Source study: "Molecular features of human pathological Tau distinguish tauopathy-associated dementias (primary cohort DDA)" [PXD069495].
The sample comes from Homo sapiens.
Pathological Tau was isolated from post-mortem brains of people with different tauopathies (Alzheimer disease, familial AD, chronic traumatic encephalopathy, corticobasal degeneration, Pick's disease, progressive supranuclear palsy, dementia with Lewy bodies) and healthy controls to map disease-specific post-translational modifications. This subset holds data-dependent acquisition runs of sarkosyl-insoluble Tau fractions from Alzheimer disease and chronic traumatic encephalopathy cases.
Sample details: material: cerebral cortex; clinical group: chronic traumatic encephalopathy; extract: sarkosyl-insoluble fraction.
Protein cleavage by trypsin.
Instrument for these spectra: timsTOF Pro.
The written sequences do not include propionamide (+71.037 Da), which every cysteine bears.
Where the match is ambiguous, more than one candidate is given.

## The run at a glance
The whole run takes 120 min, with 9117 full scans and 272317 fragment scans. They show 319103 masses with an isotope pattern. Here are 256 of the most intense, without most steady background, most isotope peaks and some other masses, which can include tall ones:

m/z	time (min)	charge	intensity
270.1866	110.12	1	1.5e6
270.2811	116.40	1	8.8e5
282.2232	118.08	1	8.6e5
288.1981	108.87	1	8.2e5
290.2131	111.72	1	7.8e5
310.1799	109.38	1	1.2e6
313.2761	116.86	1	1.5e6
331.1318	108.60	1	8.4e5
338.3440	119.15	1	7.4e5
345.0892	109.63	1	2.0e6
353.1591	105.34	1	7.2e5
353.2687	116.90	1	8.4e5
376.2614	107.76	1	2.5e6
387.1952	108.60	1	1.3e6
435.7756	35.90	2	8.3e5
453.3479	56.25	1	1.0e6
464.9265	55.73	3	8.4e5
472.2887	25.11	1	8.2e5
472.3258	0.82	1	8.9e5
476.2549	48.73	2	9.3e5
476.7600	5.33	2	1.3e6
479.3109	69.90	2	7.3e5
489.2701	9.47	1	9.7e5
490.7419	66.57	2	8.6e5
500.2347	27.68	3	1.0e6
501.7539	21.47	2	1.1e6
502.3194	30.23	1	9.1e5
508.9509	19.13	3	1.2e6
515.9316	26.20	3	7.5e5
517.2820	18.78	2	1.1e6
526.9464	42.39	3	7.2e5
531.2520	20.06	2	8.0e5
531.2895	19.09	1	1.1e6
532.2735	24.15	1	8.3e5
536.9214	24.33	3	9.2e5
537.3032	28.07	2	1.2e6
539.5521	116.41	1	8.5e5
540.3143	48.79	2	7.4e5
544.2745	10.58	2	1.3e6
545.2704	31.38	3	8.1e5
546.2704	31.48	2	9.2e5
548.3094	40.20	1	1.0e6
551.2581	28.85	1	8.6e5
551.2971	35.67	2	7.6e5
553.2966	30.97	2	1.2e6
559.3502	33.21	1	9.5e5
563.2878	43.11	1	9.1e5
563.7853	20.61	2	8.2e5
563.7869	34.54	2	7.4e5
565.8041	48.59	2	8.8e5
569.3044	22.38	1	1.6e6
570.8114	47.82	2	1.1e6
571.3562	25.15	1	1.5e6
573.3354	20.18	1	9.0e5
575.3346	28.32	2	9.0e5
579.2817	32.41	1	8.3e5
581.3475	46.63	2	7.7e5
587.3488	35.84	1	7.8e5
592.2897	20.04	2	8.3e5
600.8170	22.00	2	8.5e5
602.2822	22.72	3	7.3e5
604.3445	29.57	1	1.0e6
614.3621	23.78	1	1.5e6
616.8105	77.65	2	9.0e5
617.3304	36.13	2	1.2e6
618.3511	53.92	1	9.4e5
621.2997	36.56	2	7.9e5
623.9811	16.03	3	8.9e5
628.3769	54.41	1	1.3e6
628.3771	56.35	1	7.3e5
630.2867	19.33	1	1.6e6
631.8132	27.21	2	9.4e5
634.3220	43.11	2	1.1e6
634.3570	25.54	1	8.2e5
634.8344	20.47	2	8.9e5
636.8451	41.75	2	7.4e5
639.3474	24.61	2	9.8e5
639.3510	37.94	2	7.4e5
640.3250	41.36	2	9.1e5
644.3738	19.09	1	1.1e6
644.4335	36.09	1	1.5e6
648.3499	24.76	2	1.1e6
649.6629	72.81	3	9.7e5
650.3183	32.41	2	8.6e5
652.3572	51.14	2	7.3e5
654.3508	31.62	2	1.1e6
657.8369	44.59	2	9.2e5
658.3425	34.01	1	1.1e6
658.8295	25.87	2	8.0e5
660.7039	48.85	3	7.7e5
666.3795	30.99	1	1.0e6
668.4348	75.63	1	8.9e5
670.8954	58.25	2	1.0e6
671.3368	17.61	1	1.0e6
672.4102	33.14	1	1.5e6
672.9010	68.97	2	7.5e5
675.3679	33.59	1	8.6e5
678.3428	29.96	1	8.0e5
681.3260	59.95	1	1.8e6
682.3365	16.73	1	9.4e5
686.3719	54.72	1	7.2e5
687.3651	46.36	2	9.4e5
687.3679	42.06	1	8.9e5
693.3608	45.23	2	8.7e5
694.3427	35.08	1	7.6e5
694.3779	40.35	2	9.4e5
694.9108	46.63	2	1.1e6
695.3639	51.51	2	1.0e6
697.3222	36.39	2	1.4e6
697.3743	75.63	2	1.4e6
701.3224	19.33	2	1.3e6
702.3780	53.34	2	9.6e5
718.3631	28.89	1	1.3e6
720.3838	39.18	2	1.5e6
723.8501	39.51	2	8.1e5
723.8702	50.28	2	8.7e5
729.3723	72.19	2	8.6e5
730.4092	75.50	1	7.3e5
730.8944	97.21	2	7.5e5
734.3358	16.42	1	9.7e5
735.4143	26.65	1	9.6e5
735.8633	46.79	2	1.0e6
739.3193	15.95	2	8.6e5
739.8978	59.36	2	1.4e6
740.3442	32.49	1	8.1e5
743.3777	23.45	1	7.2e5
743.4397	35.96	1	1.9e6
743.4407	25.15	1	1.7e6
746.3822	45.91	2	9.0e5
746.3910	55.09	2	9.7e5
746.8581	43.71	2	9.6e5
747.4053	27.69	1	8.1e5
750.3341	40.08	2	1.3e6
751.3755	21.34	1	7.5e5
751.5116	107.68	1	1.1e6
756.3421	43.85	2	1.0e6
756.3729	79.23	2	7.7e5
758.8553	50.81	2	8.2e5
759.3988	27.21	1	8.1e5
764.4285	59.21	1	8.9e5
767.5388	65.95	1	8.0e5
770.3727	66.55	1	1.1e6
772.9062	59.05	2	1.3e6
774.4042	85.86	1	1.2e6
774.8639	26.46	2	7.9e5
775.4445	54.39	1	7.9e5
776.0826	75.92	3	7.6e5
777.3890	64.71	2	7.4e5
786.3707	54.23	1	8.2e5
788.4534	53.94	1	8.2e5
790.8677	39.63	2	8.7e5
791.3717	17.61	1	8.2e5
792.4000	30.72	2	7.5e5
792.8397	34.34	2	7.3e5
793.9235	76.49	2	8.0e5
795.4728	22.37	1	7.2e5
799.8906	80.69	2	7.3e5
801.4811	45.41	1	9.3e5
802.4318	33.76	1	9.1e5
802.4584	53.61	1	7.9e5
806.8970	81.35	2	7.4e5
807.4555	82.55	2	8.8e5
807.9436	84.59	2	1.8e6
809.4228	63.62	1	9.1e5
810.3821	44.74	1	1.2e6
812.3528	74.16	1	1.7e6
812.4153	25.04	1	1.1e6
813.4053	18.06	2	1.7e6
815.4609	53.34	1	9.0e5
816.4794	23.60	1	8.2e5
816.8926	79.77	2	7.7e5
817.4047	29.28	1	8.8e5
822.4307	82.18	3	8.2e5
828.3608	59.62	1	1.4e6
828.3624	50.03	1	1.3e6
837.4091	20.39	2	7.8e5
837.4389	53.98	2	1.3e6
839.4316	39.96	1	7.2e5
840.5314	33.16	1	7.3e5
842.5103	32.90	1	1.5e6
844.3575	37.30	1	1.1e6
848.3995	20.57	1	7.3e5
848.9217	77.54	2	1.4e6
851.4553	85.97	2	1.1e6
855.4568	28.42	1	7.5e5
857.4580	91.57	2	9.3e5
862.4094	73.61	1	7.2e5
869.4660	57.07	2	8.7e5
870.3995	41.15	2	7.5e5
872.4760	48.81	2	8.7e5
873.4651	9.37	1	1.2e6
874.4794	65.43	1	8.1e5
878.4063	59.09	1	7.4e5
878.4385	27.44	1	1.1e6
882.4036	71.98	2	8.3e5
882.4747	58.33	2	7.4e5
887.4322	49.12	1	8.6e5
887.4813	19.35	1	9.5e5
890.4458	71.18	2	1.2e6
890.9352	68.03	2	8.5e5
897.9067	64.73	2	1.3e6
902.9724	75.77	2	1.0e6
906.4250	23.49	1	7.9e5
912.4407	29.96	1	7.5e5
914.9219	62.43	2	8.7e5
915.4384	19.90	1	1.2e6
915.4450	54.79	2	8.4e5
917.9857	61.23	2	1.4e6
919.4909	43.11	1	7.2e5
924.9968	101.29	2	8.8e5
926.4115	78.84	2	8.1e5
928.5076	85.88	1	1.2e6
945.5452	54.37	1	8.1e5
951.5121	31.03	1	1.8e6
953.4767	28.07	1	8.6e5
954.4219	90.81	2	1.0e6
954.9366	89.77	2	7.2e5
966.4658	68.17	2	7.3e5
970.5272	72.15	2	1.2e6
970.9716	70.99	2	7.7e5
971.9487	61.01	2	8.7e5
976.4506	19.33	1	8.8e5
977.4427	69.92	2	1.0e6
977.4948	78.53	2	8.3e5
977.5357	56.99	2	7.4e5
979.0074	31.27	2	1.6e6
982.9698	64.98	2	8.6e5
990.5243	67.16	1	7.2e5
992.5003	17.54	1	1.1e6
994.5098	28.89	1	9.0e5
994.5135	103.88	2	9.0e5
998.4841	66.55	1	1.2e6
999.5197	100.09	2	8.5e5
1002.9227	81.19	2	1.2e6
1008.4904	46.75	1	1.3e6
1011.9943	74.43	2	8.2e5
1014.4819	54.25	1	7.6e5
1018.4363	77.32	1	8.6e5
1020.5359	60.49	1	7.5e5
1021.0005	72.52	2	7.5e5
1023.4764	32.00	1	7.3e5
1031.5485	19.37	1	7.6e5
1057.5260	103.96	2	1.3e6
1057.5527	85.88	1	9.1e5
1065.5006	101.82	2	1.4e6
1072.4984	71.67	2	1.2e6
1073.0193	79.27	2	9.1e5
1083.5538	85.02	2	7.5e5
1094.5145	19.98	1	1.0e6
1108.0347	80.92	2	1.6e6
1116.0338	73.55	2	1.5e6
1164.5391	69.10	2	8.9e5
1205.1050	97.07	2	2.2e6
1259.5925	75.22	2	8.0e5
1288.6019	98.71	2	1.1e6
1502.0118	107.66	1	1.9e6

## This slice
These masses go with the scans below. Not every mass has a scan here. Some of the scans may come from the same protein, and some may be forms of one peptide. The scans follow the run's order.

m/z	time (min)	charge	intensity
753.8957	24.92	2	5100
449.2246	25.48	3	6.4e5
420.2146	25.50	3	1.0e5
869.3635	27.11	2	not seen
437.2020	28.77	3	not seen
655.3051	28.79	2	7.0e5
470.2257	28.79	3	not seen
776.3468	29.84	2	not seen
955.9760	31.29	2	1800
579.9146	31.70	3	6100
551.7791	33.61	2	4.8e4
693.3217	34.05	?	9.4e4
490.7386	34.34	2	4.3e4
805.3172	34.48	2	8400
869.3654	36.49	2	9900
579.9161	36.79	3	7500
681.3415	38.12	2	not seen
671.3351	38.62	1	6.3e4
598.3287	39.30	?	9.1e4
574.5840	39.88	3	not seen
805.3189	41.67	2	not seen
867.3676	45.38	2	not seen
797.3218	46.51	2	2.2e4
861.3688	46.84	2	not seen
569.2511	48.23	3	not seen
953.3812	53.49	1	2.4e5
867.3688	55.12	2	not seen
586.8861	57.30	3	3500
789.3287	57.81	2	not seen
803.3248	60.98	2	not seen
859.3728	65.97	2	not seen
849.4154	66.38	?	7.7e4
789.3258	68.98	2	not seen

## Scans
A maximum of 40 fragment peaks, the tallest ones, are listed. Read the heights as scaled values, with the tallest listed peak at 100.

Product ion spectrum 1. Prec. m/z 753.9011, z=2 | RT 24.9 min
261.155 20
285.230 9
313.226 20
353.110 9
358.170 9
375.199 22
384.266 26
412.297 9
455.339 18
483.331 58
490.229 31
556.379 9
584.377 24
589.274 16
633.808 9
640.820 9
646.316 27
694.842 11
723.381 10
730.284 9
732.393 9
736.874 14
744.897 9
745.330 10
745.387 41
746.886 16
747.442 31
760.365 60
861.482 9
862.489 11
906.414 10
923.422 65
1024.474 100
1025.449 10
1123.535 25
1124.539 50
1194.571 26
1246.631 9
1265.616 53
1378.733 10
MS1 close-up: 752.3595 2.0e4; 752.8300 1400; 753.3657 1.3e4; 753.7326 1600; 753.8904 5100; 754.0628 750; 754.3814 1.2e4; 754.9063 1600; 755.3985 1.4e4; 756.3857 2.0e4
Shortlist:
- KLAAVTYNGVDNNK	0.99
Source protein: Septin-7 (SEPTIN7, Q16181)
What each peak is: 1024.47 -> y9; 923.42 -> y8; 760.37 -> y7; 483.33 -> b5; 1265.62 -> y12; 745.39 -> precursor-NH3^2; 747.44 -> b7; 490.23 -> y4; 646.32 -> y6; 1194.57 -> y11; 384.27 -> b4; 1123.54 -> y10; 584.38 -> b6; 375.20 -> y3; 313.23 -> b3; 261.16 -> y2; 589.27 -> y11-NH3^2; 285.23 -> a3; 556.38 -> a6; 1246.63 -> b12; 861.48 -> b8; 744.90 -> precursor-H2O^2; 358.17 -> y3-NH3

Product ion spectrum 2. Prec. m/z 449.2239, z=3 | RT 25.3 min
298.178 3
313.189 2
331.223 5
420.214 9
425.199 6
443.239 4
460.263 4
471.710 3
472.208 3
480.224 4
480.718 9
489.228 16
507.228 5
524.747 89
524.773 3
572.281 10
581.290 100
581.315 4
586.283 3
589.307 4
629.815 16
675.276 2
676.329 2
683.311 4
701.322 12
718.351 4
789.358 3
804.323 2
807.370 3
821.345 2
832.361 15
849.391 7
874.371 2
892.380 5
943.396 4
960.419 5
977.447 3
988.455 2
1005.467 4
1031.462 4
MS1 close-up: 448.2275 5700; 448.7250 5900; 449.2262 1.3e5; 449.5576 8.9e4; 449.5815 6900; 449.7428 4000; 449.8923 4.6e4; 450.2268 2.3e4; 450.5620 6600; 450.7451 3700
Shortlist:
- SPLAQMEEERR	0.99
Source protein: Septin-7 (SEPTIN7, Q16181)
What each peak is: 581.29 -> y9^2; 524.75 -> y8^2; 629.82 -> y10^2; 489.23 -> y7^2; 832.36 -> y6-NH3; 701.32 -> y5-NH3; 572.28 -> y4-NH3; 480.72 -> y7-NH3^2; 420.21 -> y10^3; 849.39 -> y6; 425.20 -> y6^2; 960.42 -> y7-NH3; 331.22 -> y2; 718.35 -> y5; 1031.46 -> y8-NH3; 460.26 -> y3; 480.22 -> y7-H2O^2; 589.31 -> y4; 443.24 -> y3-NH3; 586.28 -> b10^2; 298.18 -> b3; 977.45 -> y7; 313.19 -> int(LAQ)

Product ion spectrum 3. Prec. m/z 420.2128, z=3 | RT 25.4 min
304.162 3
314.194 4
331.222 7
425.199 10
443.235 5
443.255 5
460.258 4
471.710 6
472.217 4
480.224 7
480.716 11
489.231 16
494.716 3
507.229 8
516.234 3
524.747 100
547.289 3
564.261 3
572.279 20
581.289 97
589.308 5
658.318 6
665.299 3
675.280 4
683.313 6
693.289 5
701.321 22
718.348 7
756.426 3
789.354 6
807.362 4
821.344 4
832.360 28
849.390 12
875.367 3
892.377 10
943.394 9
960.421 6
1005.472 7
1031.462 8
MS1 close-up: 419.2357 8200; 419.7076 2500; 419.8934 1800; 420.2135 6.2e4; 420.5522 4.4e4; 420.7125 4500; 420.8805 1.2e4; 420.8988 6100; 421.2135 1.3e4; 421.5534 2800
Against scan 2, the neutral mass is about 87.03 Da lighter. The two peak together, so the shorter may have broken off the longer in the ion source. The peaks in common include scan 2's y3, y4, y5, y6, y6^2, y7^2, y8^2 and y9^2.
Shortlist:
- PLAQMEEERR	0.99
Source protein: Septin-7 (SEPTIN7, Q16181)
What each peak is: 524.75 -> y8^2; 581.29 -> y9^2; 832.36 -> y6-NH3; 701.32 -> y5-NH3; 572.28 -> y4-NH3; 489.23 -> y7^2; 849.39 -> y6; 480.72 -> y7-NH3^2; 425.20 -> y6^2; 1031.46 -> y8-NH3; 480.22 -> y7-H2O^2; 331.22 -> y2; 718.35 -> y5; 960.42 -> y7-NH3; 589.31 -> y4; 443.24 -> y3-NH3; 314.19 -> y2-NH3; 460.26 -> y3; 516.23 -> y8-NH3^2

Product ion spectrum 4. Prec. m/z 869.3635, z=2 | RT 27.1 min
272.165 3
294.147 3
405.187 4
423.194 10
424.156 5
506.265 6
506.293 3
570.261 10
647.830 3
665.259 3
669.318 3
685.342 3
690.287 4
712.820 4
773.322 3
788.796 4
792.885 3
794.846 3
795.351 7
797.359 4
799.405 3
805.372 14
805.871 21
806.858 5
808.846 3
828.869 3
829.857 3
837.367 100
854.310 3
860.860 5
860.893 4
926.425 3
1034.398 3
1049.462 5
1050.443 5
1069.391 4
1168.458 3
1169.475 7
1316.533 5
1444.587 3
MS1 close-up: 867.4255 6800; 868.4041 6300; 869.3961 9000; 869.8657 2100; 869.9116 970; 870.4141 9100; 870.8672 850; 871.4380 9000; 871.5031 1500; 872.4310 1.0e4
Shortlist:
- KMEM(diox)EMEQVFEM(ox)K	0.20
- KMEMEM(diox)EQVFEM(ox)K	0.15
- KM(diox)EMEMEQVFEM(ox)K	0.05
- another sequence or form	0.60
Source protein: Septin-7 (SEPTIN7, Q16181), if the peptide is right
What each peak is under the best match: 570.26 -> y4; 423.19 -> y3; 1169.48 -> y9-NH3; 860.86 -> precursor-NH3^2; 1069.39 -> b8; 405.19 -> y3-H2O; 294.15 -> y2; 1168.46 -> b9; 1444.59 -> b11; 669.32 -> y5; 926.43 -> y7

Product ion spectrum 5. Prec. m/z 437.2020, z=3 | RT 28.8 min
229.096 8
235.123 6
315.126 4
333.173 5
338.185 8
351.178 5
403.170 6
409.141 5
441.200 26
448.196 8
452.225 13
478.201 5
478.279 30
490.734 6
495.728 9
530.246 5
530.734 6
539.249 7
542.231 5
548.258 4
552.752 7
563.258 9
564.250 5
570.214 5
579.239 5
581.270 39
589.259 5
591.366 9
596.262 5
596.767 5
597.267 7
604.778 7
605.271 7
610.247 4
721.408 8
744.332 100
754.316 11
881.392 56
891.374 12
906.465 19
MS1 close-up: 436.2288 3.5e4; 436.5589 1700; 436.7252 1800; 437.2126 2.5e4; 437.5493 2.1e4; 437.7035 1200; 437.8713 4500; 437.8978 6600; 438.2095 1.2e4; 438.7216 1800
Shortlist:
- TNNVHYENYR	0.99
Source protein: Septin-7 (SEPTIN7, Q16181)
What each peak is: 744.33 -> y5; 881.39 -> y6; 581.27 -> y4; 441.20 -> y6^2; 452.23 -> y3; 563.26 -> y4-H2O; 338.19 -> y2; 229.10 -> int(NN); 604.78 -> y9^2; 597.27 -> y9-NH3^2 13C2; 490.73 -> y7^2; 596.77 -> y9-NH3^2 13C; 596.26 -> y9-NH3^2; 351.18 -> int(NVH); 478.20 -> b8-NH3^2; 548.26 -> b5-H2O

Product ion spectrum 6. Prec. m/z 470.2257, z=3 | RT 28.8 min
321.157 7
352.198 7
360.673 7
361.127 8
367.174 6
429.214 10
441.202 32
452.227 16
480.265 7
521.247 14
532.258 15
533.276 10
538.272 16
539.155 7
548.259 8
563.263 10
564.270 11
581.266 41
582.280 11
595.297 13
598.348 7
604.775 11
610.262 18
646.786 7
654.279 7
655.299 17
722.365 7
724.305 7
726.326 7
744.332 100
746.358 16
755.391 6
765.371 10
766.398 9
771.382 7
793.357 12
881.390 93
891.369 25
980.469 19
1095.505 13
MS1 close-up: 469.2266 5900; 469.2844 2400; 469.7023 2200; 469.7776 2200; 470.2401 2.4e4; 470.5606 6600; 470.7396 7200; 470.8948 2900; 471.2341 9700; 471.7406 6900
Against scan 5, the neutral mass is about 99.07 Da heavier. Recurring here: scan 5's y3, y4, y5, y6, y6^2 and y9^2.
Shortlist:
- VTNNVHYENYR	0.99
Source protein: Septin-7 (SEPTIN7, Q16181)
What each peak is: 744.33 -> y5; 881.39 -> y6; 581.27 -> y4; 441.20 -> y6^2; 980.47 -> y7; 655.30 -> y10^2; 452.23 -> y3; 604.78 -> y9^2; 429.21 -> b4; 563.26 -> y4-H2O; 321.16 -> y2-NH3; 646.79 -> y10-NH3^2; 726.33 -> y5-H2O

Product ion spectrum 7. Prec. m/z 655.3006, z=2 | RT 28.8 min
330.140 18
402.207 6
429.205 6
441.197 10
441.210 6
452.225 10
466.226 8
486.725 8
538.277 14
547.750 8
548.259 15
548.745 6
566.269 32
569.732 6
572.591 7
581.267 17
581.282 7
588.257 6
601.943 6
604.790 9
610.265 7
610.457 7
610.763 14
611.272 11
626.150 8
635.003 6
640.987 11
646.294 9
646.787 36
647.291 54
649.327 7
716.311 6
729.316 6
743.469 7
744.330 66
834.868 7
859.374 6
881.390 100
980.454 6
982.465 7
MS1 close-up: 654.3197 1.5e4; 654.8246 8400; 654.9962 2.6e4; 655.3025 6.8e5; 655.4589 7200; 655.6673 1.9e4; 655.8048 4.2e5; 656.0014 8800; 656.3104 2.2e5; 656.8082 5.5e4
The same neutral mass as scan 5, at another charge and at about the same time. Shared peaks include scan 5's y3, y4, y5, y6 and y6^2.
Shortlist:
- TNNVHYENYR	0.99
Source protein: Septin-7 (SEPTIN7, Q16181)
What each peak is: 881.39 -> y6; 744.33 -> y5; 647.29 -> precursor-NH3^2 13C; 646.79 -> precursor-NH3^2; 566.27 -> b5; 330.14 -> b3; 581.27 -> y4; 548.26 -> b5-H2O; 441.20 -> y6^2; 452.23 -> y3; 646.29 -> precursor-H2O^2; 547.75 -> y8^2; 429.21 -> b4; 980.45 -> y7

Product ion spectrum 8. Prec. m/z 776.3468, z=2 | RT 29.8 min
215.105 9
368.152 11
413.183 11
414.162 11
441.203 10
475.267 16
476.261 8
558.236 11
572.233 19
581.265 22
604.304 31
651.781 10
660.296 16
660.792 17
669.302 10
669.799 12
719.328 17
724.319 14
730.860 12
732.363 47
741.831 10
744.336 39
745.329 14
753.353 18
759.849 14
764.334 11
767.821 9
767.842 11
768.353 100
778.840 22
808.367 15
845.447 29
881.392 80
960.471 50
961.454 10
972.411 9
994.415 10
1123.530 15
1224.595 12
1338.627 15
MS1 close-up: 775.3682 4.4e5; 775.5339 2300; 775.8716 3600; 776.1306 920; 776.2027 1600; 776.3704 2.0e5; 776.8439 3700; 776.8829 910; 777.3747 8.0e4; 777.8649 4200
Shortlist:
- DVT(fo)NNVHYENYR	0.35
- another sequence or form	0.65
Source protein: Septin-7 (SEPTIN7, Q16181), if the peptide is right
What each peak is: 881.39 -> y6; 744.34 -> y5; 581.27 -> y4; 572.23 -> b5; 660.79 -> y10-NH3^2; 660.30 -> y10-H2O^2; 808.37 -> b7; 669.80 -> y10^2 13C; 767.84 -> precursor-NH3^2; 441.20 -> y6^2; 669.30 -> y10^2; 215.11 -> b2

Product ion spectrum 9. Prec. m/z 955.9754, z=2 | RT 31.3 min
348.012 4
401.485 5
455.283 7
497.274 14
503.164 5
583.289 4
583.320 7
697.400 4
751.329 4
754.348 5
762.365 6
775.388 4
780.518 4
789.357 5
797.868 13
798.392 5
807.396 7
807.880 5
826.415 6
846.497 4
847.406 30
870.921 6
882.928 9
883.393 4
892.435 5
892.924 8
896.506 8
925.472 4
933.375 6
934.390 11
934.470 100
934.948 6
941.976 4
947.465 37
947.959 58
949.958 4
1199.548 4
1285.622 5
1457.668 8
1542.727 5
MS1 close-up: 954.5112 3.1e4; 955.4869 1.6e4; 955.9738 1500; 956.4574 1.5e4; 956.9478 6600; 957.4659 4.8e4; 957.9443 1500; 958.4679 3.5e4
Relative to scan 2, the neutral mass is about 565.29 Da heavier. Moved by the same mass, divided by the ion's charge: scan 2's y2 to 896.51 (y7 here), y7 to 1542.73 (y12 here), y8^2 to 807.40 (y13^2 here).
Shortlist:
- SPLAQMEEERR(cit)EHVAK	0.55
- SPLAQMEEER(cit)REHVAK	0.30
- another sequence or form	0.15
Source protein: Septin-7 (SEPTIN7, Q16181)
What each peak is under the best match: 947.96 -> precursor-NH3^2 13C; 947.47 -> precursor-NH3^2; 847.41 -> b14^2; 497.27 -> b5; 797.87 -> b13^2; 882.93 -> b15^2; 1457.67 -> b12; 896.51 -> y7; 583.32 -> y5; 807.40 -> y13^2; 1542.73 -> y12; 789.36 -> b13-NH3^2; 798.39 -> y13-H2O^2

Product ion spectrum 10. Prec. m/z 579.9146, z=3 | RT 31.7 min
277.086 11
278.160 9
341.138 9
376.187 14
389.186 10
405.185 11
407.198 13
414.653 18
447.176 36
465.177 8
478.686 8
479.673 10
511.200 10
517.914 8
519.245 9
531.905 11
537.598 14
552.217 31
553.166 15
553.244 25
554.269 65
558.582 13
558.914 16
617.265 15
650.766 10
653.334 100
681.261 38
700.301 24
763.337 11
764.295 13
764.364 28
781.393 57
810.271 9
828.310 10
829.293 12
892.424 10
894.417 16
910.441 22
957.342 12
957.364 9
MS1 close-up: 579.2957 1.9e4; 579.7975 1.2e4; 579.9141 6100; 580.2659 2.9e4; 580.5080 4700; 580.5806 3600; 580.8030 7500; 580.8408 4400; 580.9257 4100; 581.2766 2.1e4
Shortlist:
- KM(diox)EMEM(ox)EQVFEMK	0.50
- KMEM(diox)EM(ox)EQVFEMK	0.35
Source protein: Septin-7 (SEPTIN7, Q16181)
What each peak is under the best match: 653.33 -> y5; 554.27 -> y4; 781.39 -> y6; 681.26 -> b5; 552.22 -> b4; 764.36 -> y6-NH3; 910.44 -> y7; 414.65 -> b6^2; 558.91 -> precursor-CH4SO^3 13C; 553.17 -> int(M(diox)EME); 376.19 -> int(VFE); 764.30 -> b6-CH4SO; 558.58 -> precursor-CH4SO^3; 407.20 -> y3; 957.34 -> b7; 277.09 -> int(EM(ox)); 389.19 -> y3-H2O; 892.42 -> y7-H2O; 828.31 -> b6; 650.77 -> y10-NH3^2; 278.16 -> y2; 341.14 -> b5^2

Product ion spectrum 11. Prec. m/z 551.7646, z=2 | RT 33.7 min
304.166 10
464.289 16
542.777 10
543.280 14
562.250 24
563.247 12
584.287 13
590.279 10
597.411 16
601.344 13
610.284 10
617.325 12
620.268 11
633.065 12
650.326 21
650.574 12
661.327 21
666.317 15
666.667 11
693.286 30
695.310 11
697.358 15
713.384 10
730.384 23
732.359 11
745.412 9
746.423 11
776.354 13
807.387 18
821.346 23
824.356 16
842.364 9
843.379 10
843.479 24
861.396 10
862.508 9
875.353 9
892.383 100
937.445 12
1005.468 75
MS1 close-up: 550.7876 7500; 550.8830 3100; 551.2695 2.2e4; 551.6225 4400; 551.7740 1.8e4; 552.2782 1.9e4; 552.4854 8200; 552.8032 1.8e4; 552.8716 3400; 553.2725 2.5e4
Shortlist:
- PLAQMEEER	0.99
Source protein: Septin-7 (SEPTIN7, Q16181)
What each peak is: 892.38 -> y7; 1005.47 -> y8; 693.29 -> y5; 562.25 -> y4; 821.35 -> y6; 875.35 -> y7-NH3

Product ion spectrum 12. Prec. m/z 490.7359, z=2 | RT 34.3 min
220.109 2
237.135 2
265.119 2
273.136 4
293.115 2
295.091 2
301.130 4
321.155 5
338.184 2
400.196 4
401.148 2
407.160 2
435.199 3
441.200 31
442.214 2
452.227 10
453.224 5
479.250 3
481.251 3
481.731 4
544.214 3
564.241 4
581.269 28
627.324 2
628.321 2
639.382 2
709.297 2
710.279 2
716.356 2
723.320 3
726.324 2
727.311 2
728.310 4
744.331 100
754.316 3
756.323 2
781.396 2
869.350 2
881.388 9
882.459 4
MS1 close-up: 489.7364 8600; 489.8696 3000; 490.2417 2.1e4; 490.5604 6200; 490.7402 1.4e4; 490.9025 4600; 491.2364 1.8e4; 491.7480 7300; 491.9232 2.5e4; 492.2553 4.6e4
Compared with scan 5, the neutral mass is about 329.13 Da lighter. Shared peaks include that scan's y2, y3, y4, y5, y6 and y6^2.
Shortlist:
- VHYENYR	0.99
Source protein: Septin-7 (SEPTIN7, Q16181) (or a close relative)
What each peak is: 744.33 -> y5; 441.20 -> y6^2; 581.27 -> y4; 452.23 -> y3; 881.39 -> y6; 321.16 -> y2-NH3; 400.20 -> b3; 301.13 -> int(HY); 273.14 -> int(HY-CO); 481.73 -> precursor-H2O^2; 564.24 -> y4-NH3; 435.20 -> y3-NH3; 544.21 -> int(HYEN); 237.14 -> b2; 407.16 -> int(YEN); 338.18 -> y2; 727.31 -> y5-NH3; 726.32 -> y5-H2O; 293.12 -> int(YE); 265.12 -> b4^2

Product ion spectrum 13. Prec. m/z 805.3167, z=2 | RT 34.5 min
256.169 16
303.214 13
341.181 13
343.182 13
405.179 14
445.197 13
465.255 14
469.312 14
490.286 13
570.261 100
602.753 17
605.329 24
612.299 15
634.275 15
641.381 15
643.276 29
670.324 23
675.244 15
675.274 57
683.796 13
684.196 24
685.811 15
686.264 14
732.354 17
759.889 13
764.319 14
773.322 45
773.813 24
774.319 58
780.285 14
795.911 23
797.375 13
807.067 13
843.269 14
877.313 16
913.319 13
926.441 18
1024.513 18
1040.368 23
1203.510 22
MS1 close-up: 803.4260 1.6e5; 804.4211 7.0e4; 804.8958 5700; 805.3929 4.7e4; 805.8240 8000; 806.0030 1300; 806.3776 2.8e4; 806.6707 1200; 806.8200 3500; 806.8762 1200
Shortlist:
- MEM(diox)EMEQVFEM(ox)K	0.15
- MEMEM(diox)EQVFEM(ox)K	0.10
- another sequence or form	0.75
Source protein: Septin-7 (SEPTIN7, Q16181), if the peptide is right
What each peak is under the best match: 570.26 -> y4; 675.27 -> y10^2; 643.28 -> y10-CH4SO^2; 605.33 -> y5-CH4SO; 684.20 -> b5; 1040.37 -> b8; 926.44 -> y7; 405.18 -> y3-H2O; 797.38 -> y6

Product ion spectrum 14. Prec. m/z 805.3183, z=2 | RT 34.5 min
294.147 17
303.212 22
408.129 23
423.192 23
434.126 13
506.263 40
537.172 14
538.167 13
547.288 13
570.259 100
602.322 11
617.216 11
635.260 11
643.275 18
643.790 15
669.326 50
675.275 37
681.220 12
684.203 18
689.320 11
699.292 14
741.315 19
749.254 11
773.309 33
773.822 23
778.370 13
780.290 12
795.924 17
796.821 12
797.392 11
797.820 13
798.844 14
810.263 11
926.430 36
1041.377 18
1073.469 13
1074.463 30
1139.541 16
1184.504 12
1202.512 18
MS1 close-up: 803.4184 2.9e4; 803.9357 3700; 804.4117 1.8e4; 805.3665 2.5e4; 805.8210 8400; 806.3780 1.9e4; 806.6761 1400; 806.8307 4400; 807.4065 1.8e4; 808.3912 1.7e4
Shortlist:
- MEM(diox)EMEQVFEM(ox)K	0.55
- MEMEM(diox)EQVFEM(ox)K	0.30
Source protein: Septin-7 (SEPTIN7, Q16181)
What each peak is under the best match: 570.26 -> y4; 669.33 -> y5; 506.26 -> y4-CH4SO; 675.28 -> y10^2; 926.43 -> y7; 423.19 -> y3; 643.28 -> y10-CH4SO^2; 684.20 -> b5; 294.15 -> y2; 797.39 -> y6

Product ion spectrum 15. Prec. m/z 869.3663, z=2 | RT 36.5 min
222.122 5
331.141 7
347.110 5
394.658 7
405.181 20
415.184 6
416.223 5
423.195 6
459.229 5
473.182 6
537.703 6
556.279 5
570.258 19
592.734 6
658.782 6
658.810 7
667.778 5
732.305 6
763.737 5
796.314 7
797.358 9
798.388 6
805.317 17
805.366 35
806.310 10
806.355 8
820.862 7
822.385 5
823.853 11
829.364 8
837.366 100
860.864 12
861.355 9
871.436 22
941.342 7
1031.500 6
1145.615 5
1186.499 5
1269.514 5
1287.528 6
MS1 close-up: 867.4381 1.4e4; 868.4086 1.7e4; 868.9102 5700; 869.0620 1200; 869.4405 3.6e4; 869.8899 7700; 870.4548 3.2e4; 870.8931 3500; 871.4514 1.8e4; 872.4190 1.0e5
Shortlist:
- KM(diox)EMEMEQVFEM(ox)K	0.50
- KMEM(diox)EMEQVFEM(ox)K	0.30
- KMEMEM(diox)EQVFEM(ox)K	0.05
Source protein: Septin-7 (SEPTIN7, Q16181)
What each peak is under the best match: 837.37 -> precursor-CH4SO^2; 405.18 -> y3-H2O; 570.26 -> y4; 805.32 -> y12^2; 860.86 -> precursor-NH3^2; 941.34 -> b7; 796.31 -> b12^2; 423.20 -> y3; 1186.50 -> y9

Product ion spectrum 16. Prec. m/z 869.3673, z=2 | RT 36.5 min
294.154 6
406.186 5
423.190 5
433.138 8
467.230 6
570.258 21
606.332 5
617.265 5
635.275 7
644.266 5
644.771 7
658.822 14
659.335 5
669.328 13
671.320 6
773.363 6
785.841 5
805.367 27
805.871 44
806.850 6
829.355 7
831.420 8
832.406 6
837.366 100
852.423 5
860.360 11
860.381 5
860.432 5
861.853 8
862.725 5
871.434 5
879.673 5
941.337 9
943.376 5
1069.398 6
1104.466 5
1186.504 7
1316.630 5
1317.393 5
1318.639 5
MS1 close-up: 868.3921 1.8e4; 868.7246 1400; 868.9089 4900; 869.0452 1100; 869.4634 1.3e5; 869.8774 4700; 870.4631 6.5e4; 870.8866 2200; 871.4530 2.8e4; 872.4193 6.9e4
Shortlist:
- KMEM(diox)EMEQVFEM(ox)K	0.65
- KM(diox)EMEMEQVFEM(ox)K	0.15
- KMEMEM(diox)EQVFEM(ox)K	0.05
Source protein: Septin-7 (SEPTIN7, Q16181)
What each peak is under the best match: 837.37 -> precursor-CH4SO^2; 570.26 -> y4; 669.33 -> y5; 860.36 -> precursor-H2O^2; 941.34 -> b7; 1186.50 -> y9; 1069.40 -> b8; 423.19 -> y3

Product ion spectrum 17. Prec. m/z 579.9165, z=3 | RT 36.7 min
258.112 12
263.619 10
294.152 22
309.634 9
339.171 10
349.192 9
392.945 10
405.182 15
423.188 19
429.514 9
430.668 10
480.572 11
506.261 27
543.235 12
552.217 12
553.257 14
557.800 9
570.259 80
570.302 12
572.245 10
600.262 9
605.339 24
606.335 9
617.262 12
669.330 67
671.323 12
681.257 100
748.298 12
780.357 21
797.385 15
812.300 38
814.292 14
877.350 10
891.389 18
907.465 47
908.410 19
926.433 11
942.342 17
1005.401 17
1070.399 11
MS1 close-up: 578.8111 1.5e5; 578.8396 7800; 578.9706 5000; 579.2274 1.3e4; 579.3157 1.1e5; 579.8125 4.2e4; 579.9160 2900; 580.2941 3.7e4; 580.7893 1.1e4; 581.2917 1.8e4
Shortlist:
- KM(diox)EMEMEQVFEM(ox)K	0.50
- KMEM(diox)EMEQVFEM(ox)K	0.35
Source protein: Septin-7 (SEPTIN7, Q16181)
What each peak is under the best match: 681.26 -> b5; 570.26 -> y4; 669.33 -> y5; 812.30 -> b6; 506.26 -> y4-CH4SO; 294.15 -> y2; 780.36 -> y6-NH3; 908.41 -> y7-H2O; 423.19 -> y3; 797.39 -> y6; 405.18 -> y3-H2O; 552.22 -> b4; 926.43 -> y7

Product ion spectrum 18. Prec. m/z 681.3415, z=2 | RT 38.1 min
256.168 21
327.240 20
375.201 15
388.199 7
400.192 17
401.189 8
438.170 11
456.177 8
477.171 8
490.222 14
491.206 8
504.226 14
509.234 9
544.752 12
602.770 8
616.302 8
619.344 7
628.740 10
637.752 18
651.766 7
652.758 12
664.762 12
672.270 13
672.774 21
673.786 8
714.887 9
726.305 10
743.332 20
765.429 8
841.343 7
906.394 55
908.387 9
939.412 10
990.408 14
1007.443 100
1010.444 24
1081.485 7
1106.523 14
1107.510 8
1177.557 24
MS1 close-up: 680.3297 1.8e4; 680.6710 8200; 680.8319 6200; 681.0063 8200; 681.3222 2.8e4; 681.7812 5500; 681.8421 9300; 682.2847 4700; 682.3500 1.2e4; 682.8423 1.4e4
Shortlist:
- LAAVTYN(-nh3)GVDNNK	0.70
- another sequence or form	0.30
Source protein: Septin-7 (SEPTIN7, Q16181), if the peptide is right
What each peak is: 1007.44 -> y9; 906.39 -> y8; 1177.56 -> y11; 256.17 -> b3; 743.33 -> y7; 375.20 -> y3; 1106.52 -> y10; 504.23 -> y9^2; 990.41 -> y9-NH3; 490.22 -> y4; 544.75 -> y10-H2O^2; 726.31 -> y7-NH3; 619.34 -> b6

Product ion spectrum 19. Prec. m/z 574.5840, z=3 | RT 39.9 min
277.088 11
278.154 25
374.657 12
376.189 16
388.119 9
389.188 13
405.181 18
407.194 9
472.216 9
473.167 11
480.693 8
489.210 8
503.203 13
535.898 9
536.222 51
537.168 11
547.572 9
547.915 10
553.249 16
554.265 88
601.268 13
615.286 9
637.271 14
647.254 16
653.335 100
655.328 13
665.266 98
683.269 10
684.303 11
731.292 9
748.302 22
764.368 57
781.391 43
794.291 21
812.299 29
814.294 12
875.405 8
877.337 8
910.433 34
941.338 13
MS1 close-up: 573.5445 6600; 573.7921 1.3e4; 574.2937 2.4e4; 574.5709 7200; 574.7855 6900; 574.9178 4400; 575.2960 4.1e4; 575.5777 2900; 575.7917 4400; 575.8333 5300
Shortlist:
- KM(ox)EMEM(ox)EQVFEMK	0.95
Source protein: Septin-7 (SEPTIN7, Q16181)
What each peak is: 653.34 -> y5; 665.27 -> b5; 554.27 -> y4; 764.37 -> y6-NH3; 536.22 -> b4; 781.39 -> y6; 910.43 -> y7; 812.30 -> b6; 278.15 -> y2; 748.30 -> b6-CH4SO; 794.29 -> b6-H2O; 405.18 -> b3; 553.25 -> precursor-CH4SO^3; 376.19 -> int(VFE); 647.25 -> b5-H2O; 637.27 -> a5; 601.27 -> b5-CH4SO; 389.19 -> y3-H2O; 941.34 -> b7; 537.17 -> int(M(ox)EME); 277.09 -> int(M(ox)E); 407.19 -> y3

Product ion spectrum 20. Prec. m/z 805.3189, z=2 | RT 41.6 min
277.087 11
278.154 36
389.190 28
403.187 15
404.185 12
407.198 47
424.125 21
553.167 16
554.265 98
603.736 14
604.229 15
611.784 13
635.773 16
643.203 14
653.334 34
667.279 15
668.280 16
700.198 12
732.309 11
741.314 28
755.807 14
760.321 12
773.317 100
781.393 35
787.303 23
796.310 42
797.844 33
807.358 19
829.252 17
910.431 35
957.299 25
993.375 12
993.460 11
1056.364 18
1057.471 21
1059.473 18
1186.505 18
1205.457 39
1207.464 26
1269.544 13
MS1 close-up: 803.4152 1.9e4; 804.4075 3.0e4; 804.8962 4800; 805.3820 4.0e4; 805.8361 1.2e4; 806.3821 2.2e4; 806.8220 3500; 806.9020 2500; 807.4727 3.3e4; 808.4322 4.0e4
Shortlist:
- M(diox)EMEM(ox)EQVFEMK	0.45
- MEM(diox)EM(ox)EQVFEMK	0.45
Source protein: Septin-7 (SEPTIN7, Q16181)
What each peak is under the best match: 773.32 -> precursor-CH4SO^2; 554.27 -> y4; 407.20 -> y3; 796.31 -> precursor-H2O^2; 278.15 -> y2; 781.39 -> y6; 910.43 -> y7; 653.33 -> y5; 389.19 -> y3-H2O; 957.30 -> b7; 1057.47 -> y8; 424.13 -> b3; 1056.36 -> b8; 1186.51 -> y9; 829.25 -> b6; 553.17 -> b4; 700.20 -> b5; 277.09 -> int(EM(ox))

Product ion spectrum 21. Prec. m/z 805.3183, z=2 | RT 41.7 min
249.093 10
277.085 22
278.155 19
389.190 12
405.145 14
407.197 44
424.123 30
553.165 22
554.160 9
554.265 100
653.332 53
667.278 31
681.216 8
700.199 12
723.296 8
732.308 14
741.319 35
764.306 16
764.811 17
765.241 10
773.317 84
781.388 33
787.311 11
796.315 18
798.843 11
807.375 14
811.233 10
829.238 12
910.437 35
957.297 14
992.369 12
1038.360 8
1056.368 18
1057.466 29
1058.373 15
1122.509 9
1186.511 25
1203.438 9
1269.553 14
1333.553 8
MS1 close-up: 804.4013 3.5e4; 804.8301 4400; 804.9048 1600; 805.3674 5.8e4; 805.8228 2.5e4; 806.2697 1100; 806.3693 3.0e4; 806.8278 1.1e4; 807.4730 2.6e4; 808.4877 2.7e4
Relative to scan 19, this peptide measures about 112.11 Da lighter. Shared peaks include that scan's y2, y3, y4, y5, y6 and y7. Shifted by that mass: that scan's b4 to 424.12 (b3 here), b5 to 553.17 (b4 here), b6 to 700.20 (b5 here), b7 to 829.24 (b6 here).
Shortlist:
- M(diox)EMEM(ox)EQVFEMK	0.50
- MEM(diox)EM(ox)EQVFEMK	0.35
Source protein: Septin-7 (SEPTIN7, Q16181)
What each peak is under the best match: 554.27 -> y4; 773.32 -> precursor-CH4SO^2; 653.33 -> y5; 407.20 -> y3; 910.44 -> y7; 781.39 -> y6; 424.12 -> b3; 1057.47 -> y8; 1186.51 -> y9; 277.09 -> int(EM(ox)); 553.17 -> b4; 278.16 -> y2; 796.32 -> precursor-H2O^2; 1056.37 -> b8; 957.30 -> b7; 405.15 -> int(M(ox)EQ); 389.19 -> y3-H2O; 700.20 -> b5; 992.37 -> b8-CH4SO; 829.24 -> b6; 811.23 -> b6-H2O; 765.24 -> b6-CH4SO; 1203.44 -> b9; 1122.51 -> y9-CH4SO; 1038.36 -> b8-H2O

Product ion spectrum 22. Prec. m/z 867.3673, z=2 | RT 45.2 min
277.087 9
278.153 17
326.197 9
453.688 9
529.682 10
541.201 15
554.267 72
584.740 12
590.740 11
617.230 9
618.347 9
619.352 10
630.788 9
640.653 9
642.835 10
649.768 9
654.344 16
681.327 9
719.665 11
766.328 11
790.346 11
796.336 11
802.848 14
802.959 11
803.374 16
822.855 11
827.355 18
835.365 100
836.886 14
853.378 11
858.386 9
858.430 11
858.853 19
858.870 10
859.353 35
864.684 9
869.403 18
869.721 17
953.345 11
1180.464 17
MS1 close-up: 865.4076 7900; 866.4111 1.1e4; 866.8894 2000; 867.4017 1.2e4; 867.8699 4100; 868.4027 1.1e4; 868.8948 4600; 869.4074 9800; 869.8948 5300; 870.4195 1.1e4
Shortlist: unidentified

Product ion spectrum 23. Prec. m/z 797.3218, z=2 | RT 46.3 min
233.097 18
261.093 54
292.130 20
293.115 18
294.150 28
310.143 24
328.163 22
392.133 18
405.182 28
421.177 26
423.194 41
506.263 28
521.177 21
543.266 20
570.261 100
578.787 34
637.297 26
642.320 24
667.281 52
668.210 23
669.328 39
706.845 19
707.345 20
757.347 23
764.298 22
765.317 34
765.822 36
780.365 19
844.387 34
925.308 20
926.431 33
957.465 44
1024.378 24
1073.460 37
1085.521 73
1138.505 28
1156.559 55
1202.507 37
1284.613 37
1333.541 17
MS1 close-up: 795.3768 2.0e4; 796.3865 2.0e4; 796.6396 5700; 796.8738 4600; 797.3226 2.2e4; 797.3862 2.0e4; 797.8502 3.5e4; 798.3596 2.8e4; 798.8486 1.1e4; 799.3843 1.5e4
Shortlist:
- MEMEM(ox)EQVFEM(ox)K	0.99
Source protein: Septin-7 (SEPTIN7, Q16181)
What each peak is: 570.26 -> y4; 261.09 -> b2; 667.28 -> y10^2; 423.19 -> y3; 669.33 -> y5; 1202.51 -> y9; 1073.46 -> y8; 765.82 -> precursor-CH4SO^2 13C; 765.32 -> precursor-CH4SO^2; 926.43 -> y7; 1138.51 -> y9-CH4SO; 405.18 -> y3-H2O; 506.26 -> y4-CH4SO; 294.15 -> y2; 1024.38 -> b8; 668.21 -> b5; 521.18 -> b4; 925.31 -> b7; 780.37 -> y6-NH3; 392.13 -> b3; 233.10 -> a2; 1333.54 -> y10

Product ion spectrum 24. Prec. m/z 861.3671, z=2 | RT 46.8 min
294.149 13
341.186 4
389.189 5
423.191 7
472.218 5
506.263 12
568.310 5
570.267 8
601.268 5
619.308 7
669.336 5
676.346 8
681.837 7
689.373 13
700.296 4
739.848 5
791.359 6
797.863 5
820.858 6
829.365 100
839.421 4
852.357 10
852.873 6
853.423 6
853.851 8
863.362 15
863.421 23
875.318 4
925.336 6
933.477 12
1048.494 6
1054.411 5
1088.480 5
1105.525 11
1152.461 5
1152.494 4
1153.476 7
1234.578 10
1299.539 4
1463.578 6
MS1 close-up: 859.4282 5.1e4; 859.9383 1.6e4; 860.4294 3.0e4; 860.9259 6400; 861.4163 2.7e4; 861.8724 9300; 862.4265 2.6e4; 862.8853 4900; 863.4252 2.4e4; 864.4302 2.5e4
Relative to scan 23, this peptide measures about 128.09 Da heavier. Shared peaks include that scan's y2, y3, y4 and y5. Shifted by that mass: scan 23's b2 to 389.19 (b3 here), b8 to 1152.46 (b9 here).
Shortlist:
- KMEMEM(ox)EQVFEM(ox)K	0.55
- KMEM(ox)EMEQVFEM(ox)K	0.40
Source protein: Septin-7 (SEPTIN7, Q16181)
What each peak is under the best match: 829.37 -> precursor-CH4SO^2; 294.15 -> y2; 506.26 -> y4-CH4SO; 852.36 -> precursor-H2O^2; 570.27 -> y4; 423.19 -> y3; 925.34 -> b7; 1152.46 -> b9; 669.34 -> y5; 1088.48 -> b9-CH4SO; 389.19 -> b3; 1299.54 -> b10

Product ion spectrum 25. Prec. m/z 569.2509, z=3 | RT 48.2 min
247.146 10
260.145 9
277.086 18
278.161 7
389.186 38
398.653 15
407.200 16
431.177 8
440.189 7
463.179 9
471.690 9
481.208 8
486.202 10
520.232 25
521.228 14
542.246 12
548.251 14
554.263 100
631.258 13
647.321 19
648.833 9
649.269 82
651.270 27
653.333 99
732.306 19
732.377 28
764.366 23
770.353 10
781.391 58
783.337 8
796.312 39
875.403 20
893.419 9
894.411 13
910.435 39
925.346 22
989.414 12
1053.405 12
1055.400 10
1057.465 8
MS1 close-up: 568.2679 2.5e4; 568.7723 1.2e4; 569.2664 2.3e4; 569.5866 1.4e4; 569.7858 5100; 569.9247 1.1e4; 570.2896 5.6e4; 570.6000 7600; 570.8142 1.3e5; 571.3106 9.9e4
Relative to scan 19, the neutral mass is about 16.00 Da lighter. The peaks in common include that scan's y3, y4, y5, y6 and y7. Moved by the same mass: scan 19's b3 to 389.19, b4 to 520.23, b5 to 649.27, b6 to 796.31, b7 to 925.35.
Shortlist:
- KMEMEM(ox)EQVFEMK	0.99
Source protein: Septin-7 (SEPTIN7, Q16181)
What each peak is: 554.26 -> y4; 653.33 -> y5; 649.27 -> b5; 781.39 -> y6; 796.31 -> b6; 910.44 -> y7; 389.19 -> b3; 520.23 -> b4; 764.37 -> y6-NH3; 925.35 -> b7; 732.31 -> b6-CH4SO; 277.09 -> int(EM(ox)); 407.20 -> y3; 398.65 -> b6^2; 631.26 -> b5-H2O; 1053.41 -> b8; 989.41 -> b8-CH4SO; 247.15 -> int(VF); 260.15 -> b2; 463.18 -> b7^2; 893.42 -> y7-NH3; 1057.47 -> y8

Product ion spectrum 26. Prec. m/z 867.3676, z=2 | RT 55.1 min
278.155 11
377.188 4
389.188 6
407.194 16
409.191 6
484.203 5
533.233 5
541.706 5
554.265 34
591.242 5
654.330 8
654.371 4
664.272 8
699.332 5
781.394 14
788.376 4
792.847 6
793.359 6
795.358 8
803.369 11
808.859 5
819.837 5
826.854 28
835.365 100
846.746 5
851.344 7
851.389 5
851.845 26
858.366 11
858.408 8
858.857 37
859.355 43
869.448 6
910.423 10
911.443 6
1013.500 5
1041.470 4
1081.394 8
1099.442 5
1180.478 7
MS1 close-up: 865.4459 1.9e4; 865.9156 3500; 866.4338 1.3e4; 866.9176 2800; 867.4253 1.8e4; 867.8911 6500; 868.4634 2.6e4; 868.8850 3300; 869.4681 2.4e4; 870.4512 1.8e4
Shortlist:
- (fo)-KMEM(ox)EMEQVFEMK	0.45
- K(fo)MEM(ox)EMEQVFEMK	0.10
- (fo)-KM(ox)EMEMEQVFEMK	0.05
- another sequence or form	0.40
Source protein: Septin-7 (SEPTIN7, Q16181), if the peptide is right
What each peak is under the best match: 835.37 -> precursor-CH4SO^2; 859.36 -> precursor-NH3^2 13C; 858.86 -> precursor-NH3^2; 554.27 -> y4; 407.19 -> y3; 781.39 -> y6; 858.37 -> precursor-H2O^2; 278.16 -> y2; 910.42 -> y7; 1081.39 -> b8; 664.27 -> b10^2; 1180.48 -> b9; 389.19 -> a3; 1041.47 -> y8

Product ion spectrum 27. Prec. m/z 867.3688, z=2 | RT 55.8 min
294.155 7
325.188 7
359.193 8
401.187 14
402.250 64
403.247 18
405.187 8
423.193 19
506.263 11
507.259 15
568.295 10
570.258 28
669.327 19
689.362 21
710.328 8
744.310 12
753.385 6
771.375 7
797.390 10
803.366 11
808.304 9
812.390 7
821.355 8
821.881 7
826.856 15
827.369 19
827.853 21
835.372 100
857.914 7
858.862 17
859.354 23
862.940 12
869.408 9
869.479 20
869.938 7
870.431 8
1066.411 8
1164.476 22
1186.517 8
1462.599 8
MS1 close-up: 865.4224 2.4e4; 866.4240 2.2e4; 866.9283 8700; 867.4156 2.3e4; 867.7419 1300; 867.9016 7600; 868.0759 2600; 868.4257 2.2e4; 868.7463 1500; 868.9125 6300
Shortlist:
- (fo)-KMEMEMEQVFEM(ox)K	0.40
- K(fo)MEMEMEQVFEM(ox)K	0.15
- another sequence or form	0.45
Source protein: Septin-7 (SEPTIN7, Q16181), if the peptide is right
What each peak is under the best match: 835.37 -> precursor-CH4SO^2; 570.26 -> y4; 1164.48 -> b9; 669.33 -> y5; 423.19 -> y3; 858.86 -> precursor-NH3^2; 506.26 -> y4-CH4SO; 797.39 -> y6; 808.30 -> b6; 1186.52 -> y9; 405.19 -> y3-H2O; 359.19 -> y3-CH4SO

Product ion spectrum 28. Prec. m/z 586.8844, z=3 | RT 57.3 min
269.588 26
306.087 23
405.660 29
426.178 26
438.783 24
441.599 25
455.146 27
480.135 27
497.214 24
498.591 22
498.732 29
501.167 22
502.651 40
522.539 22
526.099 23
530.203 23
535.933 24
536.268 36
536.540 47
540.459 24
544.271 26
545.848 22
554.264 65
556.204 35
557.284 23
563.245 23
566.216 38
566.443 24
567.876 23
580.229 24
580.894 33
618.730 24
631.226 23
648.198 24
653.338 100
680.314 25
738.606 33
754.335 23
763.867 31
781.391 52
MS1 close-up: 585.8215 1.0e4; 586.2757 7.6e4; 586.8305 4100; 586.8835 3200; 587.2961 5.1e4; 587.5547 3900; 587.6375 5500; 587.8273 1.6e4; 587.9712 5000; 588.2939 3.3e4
Shortlist:
- KMEMEM(ox)EQVFEMK with an iron(III) ion in place of three protons (+52.911 Da) (unlocalised)	0.20
- KMEM(ox)EMEQVFEMK plus an iron(III) ion in place of three protons (+52.911 Da), site not determined	0.10
- KM(ox)EMEMEQVFEMK with an iron(III) ion in place of three protons (+52.911 Da); the site is not settled	0.05
- another sequence or form	0.65
Source protein: Septin-7 (SEPTIN7, Q16181), if the peptide is right
What each peak is under the best match: 653.34 -> y5; 554.26 -> y4; 781.39 -> y6

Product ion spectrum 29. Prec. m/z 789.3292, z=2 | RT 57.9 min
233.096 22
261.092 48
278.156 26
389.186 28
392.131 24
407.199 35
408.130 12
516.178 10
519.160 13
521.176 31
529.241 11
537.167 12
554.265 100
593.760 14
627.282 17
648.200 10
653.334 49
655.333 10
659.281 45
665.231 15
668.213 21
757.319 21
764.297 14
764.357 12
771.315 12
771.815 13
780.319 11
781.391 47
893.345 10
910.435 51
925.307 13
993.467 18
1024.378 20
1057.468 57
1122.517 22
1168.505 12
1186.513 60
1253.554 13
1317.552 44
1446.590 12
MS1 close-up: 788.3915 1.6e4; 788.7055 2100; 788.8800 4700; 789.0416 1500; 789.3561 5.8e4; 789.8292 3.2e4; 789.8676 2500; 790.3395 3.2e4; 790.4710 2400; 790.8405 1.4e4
Against scan 23, this peptide measures about 15.99 Da lighter. Shared peaks include scan 23's b2, b3, b4, b5, b7 and b8. Shifted by that mass: scan 23's y2 to 278.16, y3 to 407.20, y4 to 554.27, y5 to 653.33, y7 to 910.44.
Shortlist:
- MEMEM(ox)EQVFEMK	0.99
Source protein: Septin-7 (SEPTIN7, Q16181)
What each peak is: 554.27 -> y4; 1186.51 -> y9; 1057.47 -> y8; 910.44 -> y7; 653.33 -> y5; 261.09 -> b2; 781.39 -> y6; 659.28 -> y10^2; 1317.55 -> y10; 407.20 -> y3; 521.18 -> b4; 389.19 -> y3-H2O; 278.16 -> y2; 392.13 -> b3; 1122.52 -> y9-CH4SO; 233.10 -> a2; 668.21 -> b5; 757.32 -> precursor-CH4SO^2; 1024.38 -> b8; 993.47 -> y8-CH4SO; 627.28 -> y10-CH4SO^2; 593.76 -> y9^2; 1253.55 -> y10-CH4SO; 925.31 -> b7; 764.36 -> y6-NH3; 1446.59 -> y11; 1168.51 -> y9-H2O; 537.17 -> int(EMEM(ox)); 780.32 -> precursor-H2O^2; 529.24 -> y8^2

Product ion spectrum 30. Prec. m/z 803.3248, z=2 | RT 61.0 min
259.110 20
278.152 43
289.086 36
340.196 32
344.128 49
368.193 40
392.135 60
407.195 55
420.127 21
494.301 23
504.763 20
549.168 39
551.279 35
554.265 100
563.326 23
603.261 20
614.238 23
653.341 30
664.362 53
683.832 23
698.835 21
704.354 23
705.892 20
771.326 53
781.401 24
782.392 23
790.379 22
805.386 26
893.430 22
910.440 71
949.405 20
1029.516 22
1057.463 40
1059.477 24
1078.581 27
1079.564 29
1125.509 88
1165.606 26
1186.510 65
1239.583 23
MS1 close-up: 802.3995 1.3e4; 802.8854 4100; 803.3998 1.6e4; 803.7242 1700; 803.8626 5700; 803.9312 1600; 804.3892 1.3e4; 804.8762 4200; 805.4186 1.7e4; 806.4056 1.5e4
Relative to scan 29, this peptide measures about 27.99 Da heavier. Recurring here: that scan's y2, y3, y4, y5, y6, y7, y8 and y9. Shifted by that mass: scan 29's b2 to 289.09, b3 to 420.13, b4 to 549.17.
Shortlist:
- (fo)-MEMEM(ox)EQVFEMK	0.85
- another sequence or form	0.15
Source protein: Septin-7 (SEPTIN7, Q16181)
What each peak is: 554.27 -> y4; 910.44 -> y7; 1186.51 -> y9; 392.14 -> a3; 407.20 -> y3; 771.33 -> precursor-CH4SO^2; 278.15 -> y2; 1057.46 -> y8; 549.17 -> b4; 289.09 -> b2; 653.34 -> y5; 781.40 -> y6; 420.13 -> b3

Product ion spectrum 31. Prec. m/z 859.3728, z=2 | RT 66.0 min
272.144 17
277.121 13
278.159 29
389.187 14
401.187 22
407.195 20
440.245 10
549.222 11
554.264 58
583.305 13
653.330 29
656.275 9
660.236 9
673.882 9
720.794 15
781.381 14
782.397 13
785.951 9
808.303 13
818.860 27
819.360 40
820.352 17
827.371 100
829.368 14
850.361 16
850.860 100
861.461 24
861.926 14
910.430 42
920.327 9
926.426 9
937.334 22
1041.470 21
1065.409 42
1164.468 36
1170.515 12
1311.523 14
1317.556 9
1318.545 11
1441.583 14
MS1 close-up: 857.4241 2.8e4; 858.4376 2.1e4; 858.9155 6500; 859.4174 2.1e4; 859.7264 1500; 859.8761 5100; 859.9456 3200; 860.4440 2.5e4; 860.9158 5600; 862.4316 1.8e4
Shortlist: not identified

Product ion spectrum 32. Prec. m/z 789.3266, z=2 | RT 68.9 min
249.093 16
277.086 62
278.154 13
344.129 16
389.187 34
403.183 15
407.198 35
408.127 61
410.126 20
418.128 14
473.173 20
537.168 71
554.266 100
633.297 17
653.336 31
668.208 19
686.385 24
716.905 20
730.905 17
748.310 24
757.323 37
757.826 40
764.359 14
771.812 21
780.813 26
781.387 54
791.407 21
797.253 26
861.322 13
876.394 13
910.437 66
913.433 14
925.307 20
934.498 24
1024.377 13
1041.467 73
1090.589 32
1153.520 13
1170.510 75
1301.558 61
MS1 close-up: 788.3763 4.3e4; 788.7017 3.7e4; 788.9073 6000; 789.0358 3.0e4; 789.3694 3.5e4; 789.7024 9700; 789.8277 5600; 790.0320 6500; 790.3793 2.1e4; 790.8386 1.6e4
Same precursor as scan 29, but 11 min later. A modification may sit on another residue here, which would move the fragments between the two sites. Shared peaks include that scan's b7, b8, y2, y3, y4, y5, y6 and y7.
Shortlist:
- M(ox)EMEMEQVFEMK	0.99
Source protein: Septin-7 (SEPTIN7, Q16181)
What each peak is: 554.27 -> y4; 1170.51 -> y9; 1041.47 -> y8; 537.17 -> b4; 910.44 -> y7; 277.09 -> b2; 408.13 -> b3; 1301.56 -> y10; 781.39 -> y6; 757.83 -> precursor-CH4SO^2 13C; 757.32 -> precursor-CH4SO^2; 407.20 -> y3; 389.19 -> y3-H2O; 653.34 -> y5; 797.25 -> b6; 780.81 -> precursor-NH3^2; 925.31 -> b7; 473.17 -> b4-CH4SO; 668.21 -> b5; 344.13 -> b3-CH4SO; 249.09 -> a2; 764.36 -> y6-NH3; 1024.38 -> b8; 278.15 -> y2

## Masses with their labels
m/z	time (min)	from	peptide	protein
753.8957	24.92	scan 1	KLAAVTYNGVDNNK	SEPTIN7
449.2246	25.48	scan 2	SPLAQMEEERR	SEPTIN7
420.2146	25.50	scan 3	PLAQMEEERR	SEPTIN7
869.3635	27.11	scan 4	KMEM(diox)EMEQVFEM(ox)K (only a guess)	SEPTIN7, if the peptide is right
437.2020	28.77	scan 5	TNNVHYENYR	SEPTIN7
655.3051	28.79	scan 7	TNNVHYENYR	SEPTIN7
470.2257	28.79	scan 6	VTNNVHYENYR	SEPTIN7
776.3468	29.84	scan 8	DVT(fo)NNVHYENYR (only a guess)	SEPTIN7, if the peptide is right
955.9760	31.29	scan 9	SPLAQMEEERR(cit)EHVAK (site uncertain)	SEPTIN7
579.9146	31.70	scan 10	KM(diox)EMEM(ox)EQVFEMK (site uncertain)	SEPTIN7
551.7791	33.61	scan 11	PLAQMEEER	SEPTIN7
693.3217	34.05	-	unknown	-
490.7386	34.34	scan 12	VHYENYR	SEPTIN7 (or a close relative)
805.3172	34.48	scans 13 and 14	MEM(diox)EMEQVFEM(ox)K (site uncertain)	SEPTIN7
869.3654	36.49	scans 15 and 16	KMEM(diox)EMEQVFEM(ox)K (site uncertain)	SEPTIN7
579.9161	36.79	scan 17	KM(diox)EMEMEQVFEM(ox)K (site uncertain)	SEPTIN7
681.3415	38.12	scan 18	LAAVTYN(-nh3)GVDNNK (uncertain)	SEPTIN7, if the peptide is right
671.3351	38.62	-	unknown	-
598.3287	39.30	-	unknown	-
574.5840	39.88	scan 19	KM(ox)EMEM(ox)EQVFEMK	SEPTIN7
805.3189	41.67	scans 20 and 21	M(diox)EMEM(ox)EQVFEMK (site uncertain)	SEPTIN7
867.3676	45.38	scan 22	unknown	-
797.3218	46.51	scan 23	MEMEM(ox)EQVFEM(ox)K	SEPTIN7
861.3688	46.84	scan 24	KMEMEM(ox)EQVFEM(ox)K (site uncertain)	SEPTIN7
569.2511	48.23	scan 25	KMEMEM(ox)EQVFEMK	SEPTIN7
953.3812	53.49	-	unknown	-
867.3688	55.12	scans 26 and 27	(fo)-KMEM(ox)EMEQVFEMK (only a guess)	SEPTIN7, if the peptide is right
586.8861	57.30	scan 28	KMEMEM(ox)EQVFEMK with an iron(III) ion in place of three protons (+52.911 Da); the site is not settled (only a guess)	SEPTIN7, if the peptide is right
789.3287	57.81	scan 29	MEMEM(ox)EQVFEMK	SEPTIN7
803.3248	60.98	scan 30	(fo)-MEMEM(ox)EQVFEMK	SEPTIN7
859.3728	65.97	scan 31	unknown	-
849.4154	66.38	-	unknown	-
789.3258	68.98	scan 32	M(ox)EMEMEQVFEMK	SEPTIN7

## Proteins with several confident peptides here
- Scans 1, 2, 3, 5, 6, 7, 9, 10, 11, 12, 14, 15, 16, 17, 19, 20, 21, 23, 24, 25, 29, 30 and 32: 10 peptides of Septin-7 (SEPTIN7, Q16181). These scans cover residues 300-310, 313-326, 334-349 and 352-364 of its 437 residues. 1 of the peptides could also come from a close relative. Scans 4, 8, 13, 18, 26, 27 and 28 may belong here too.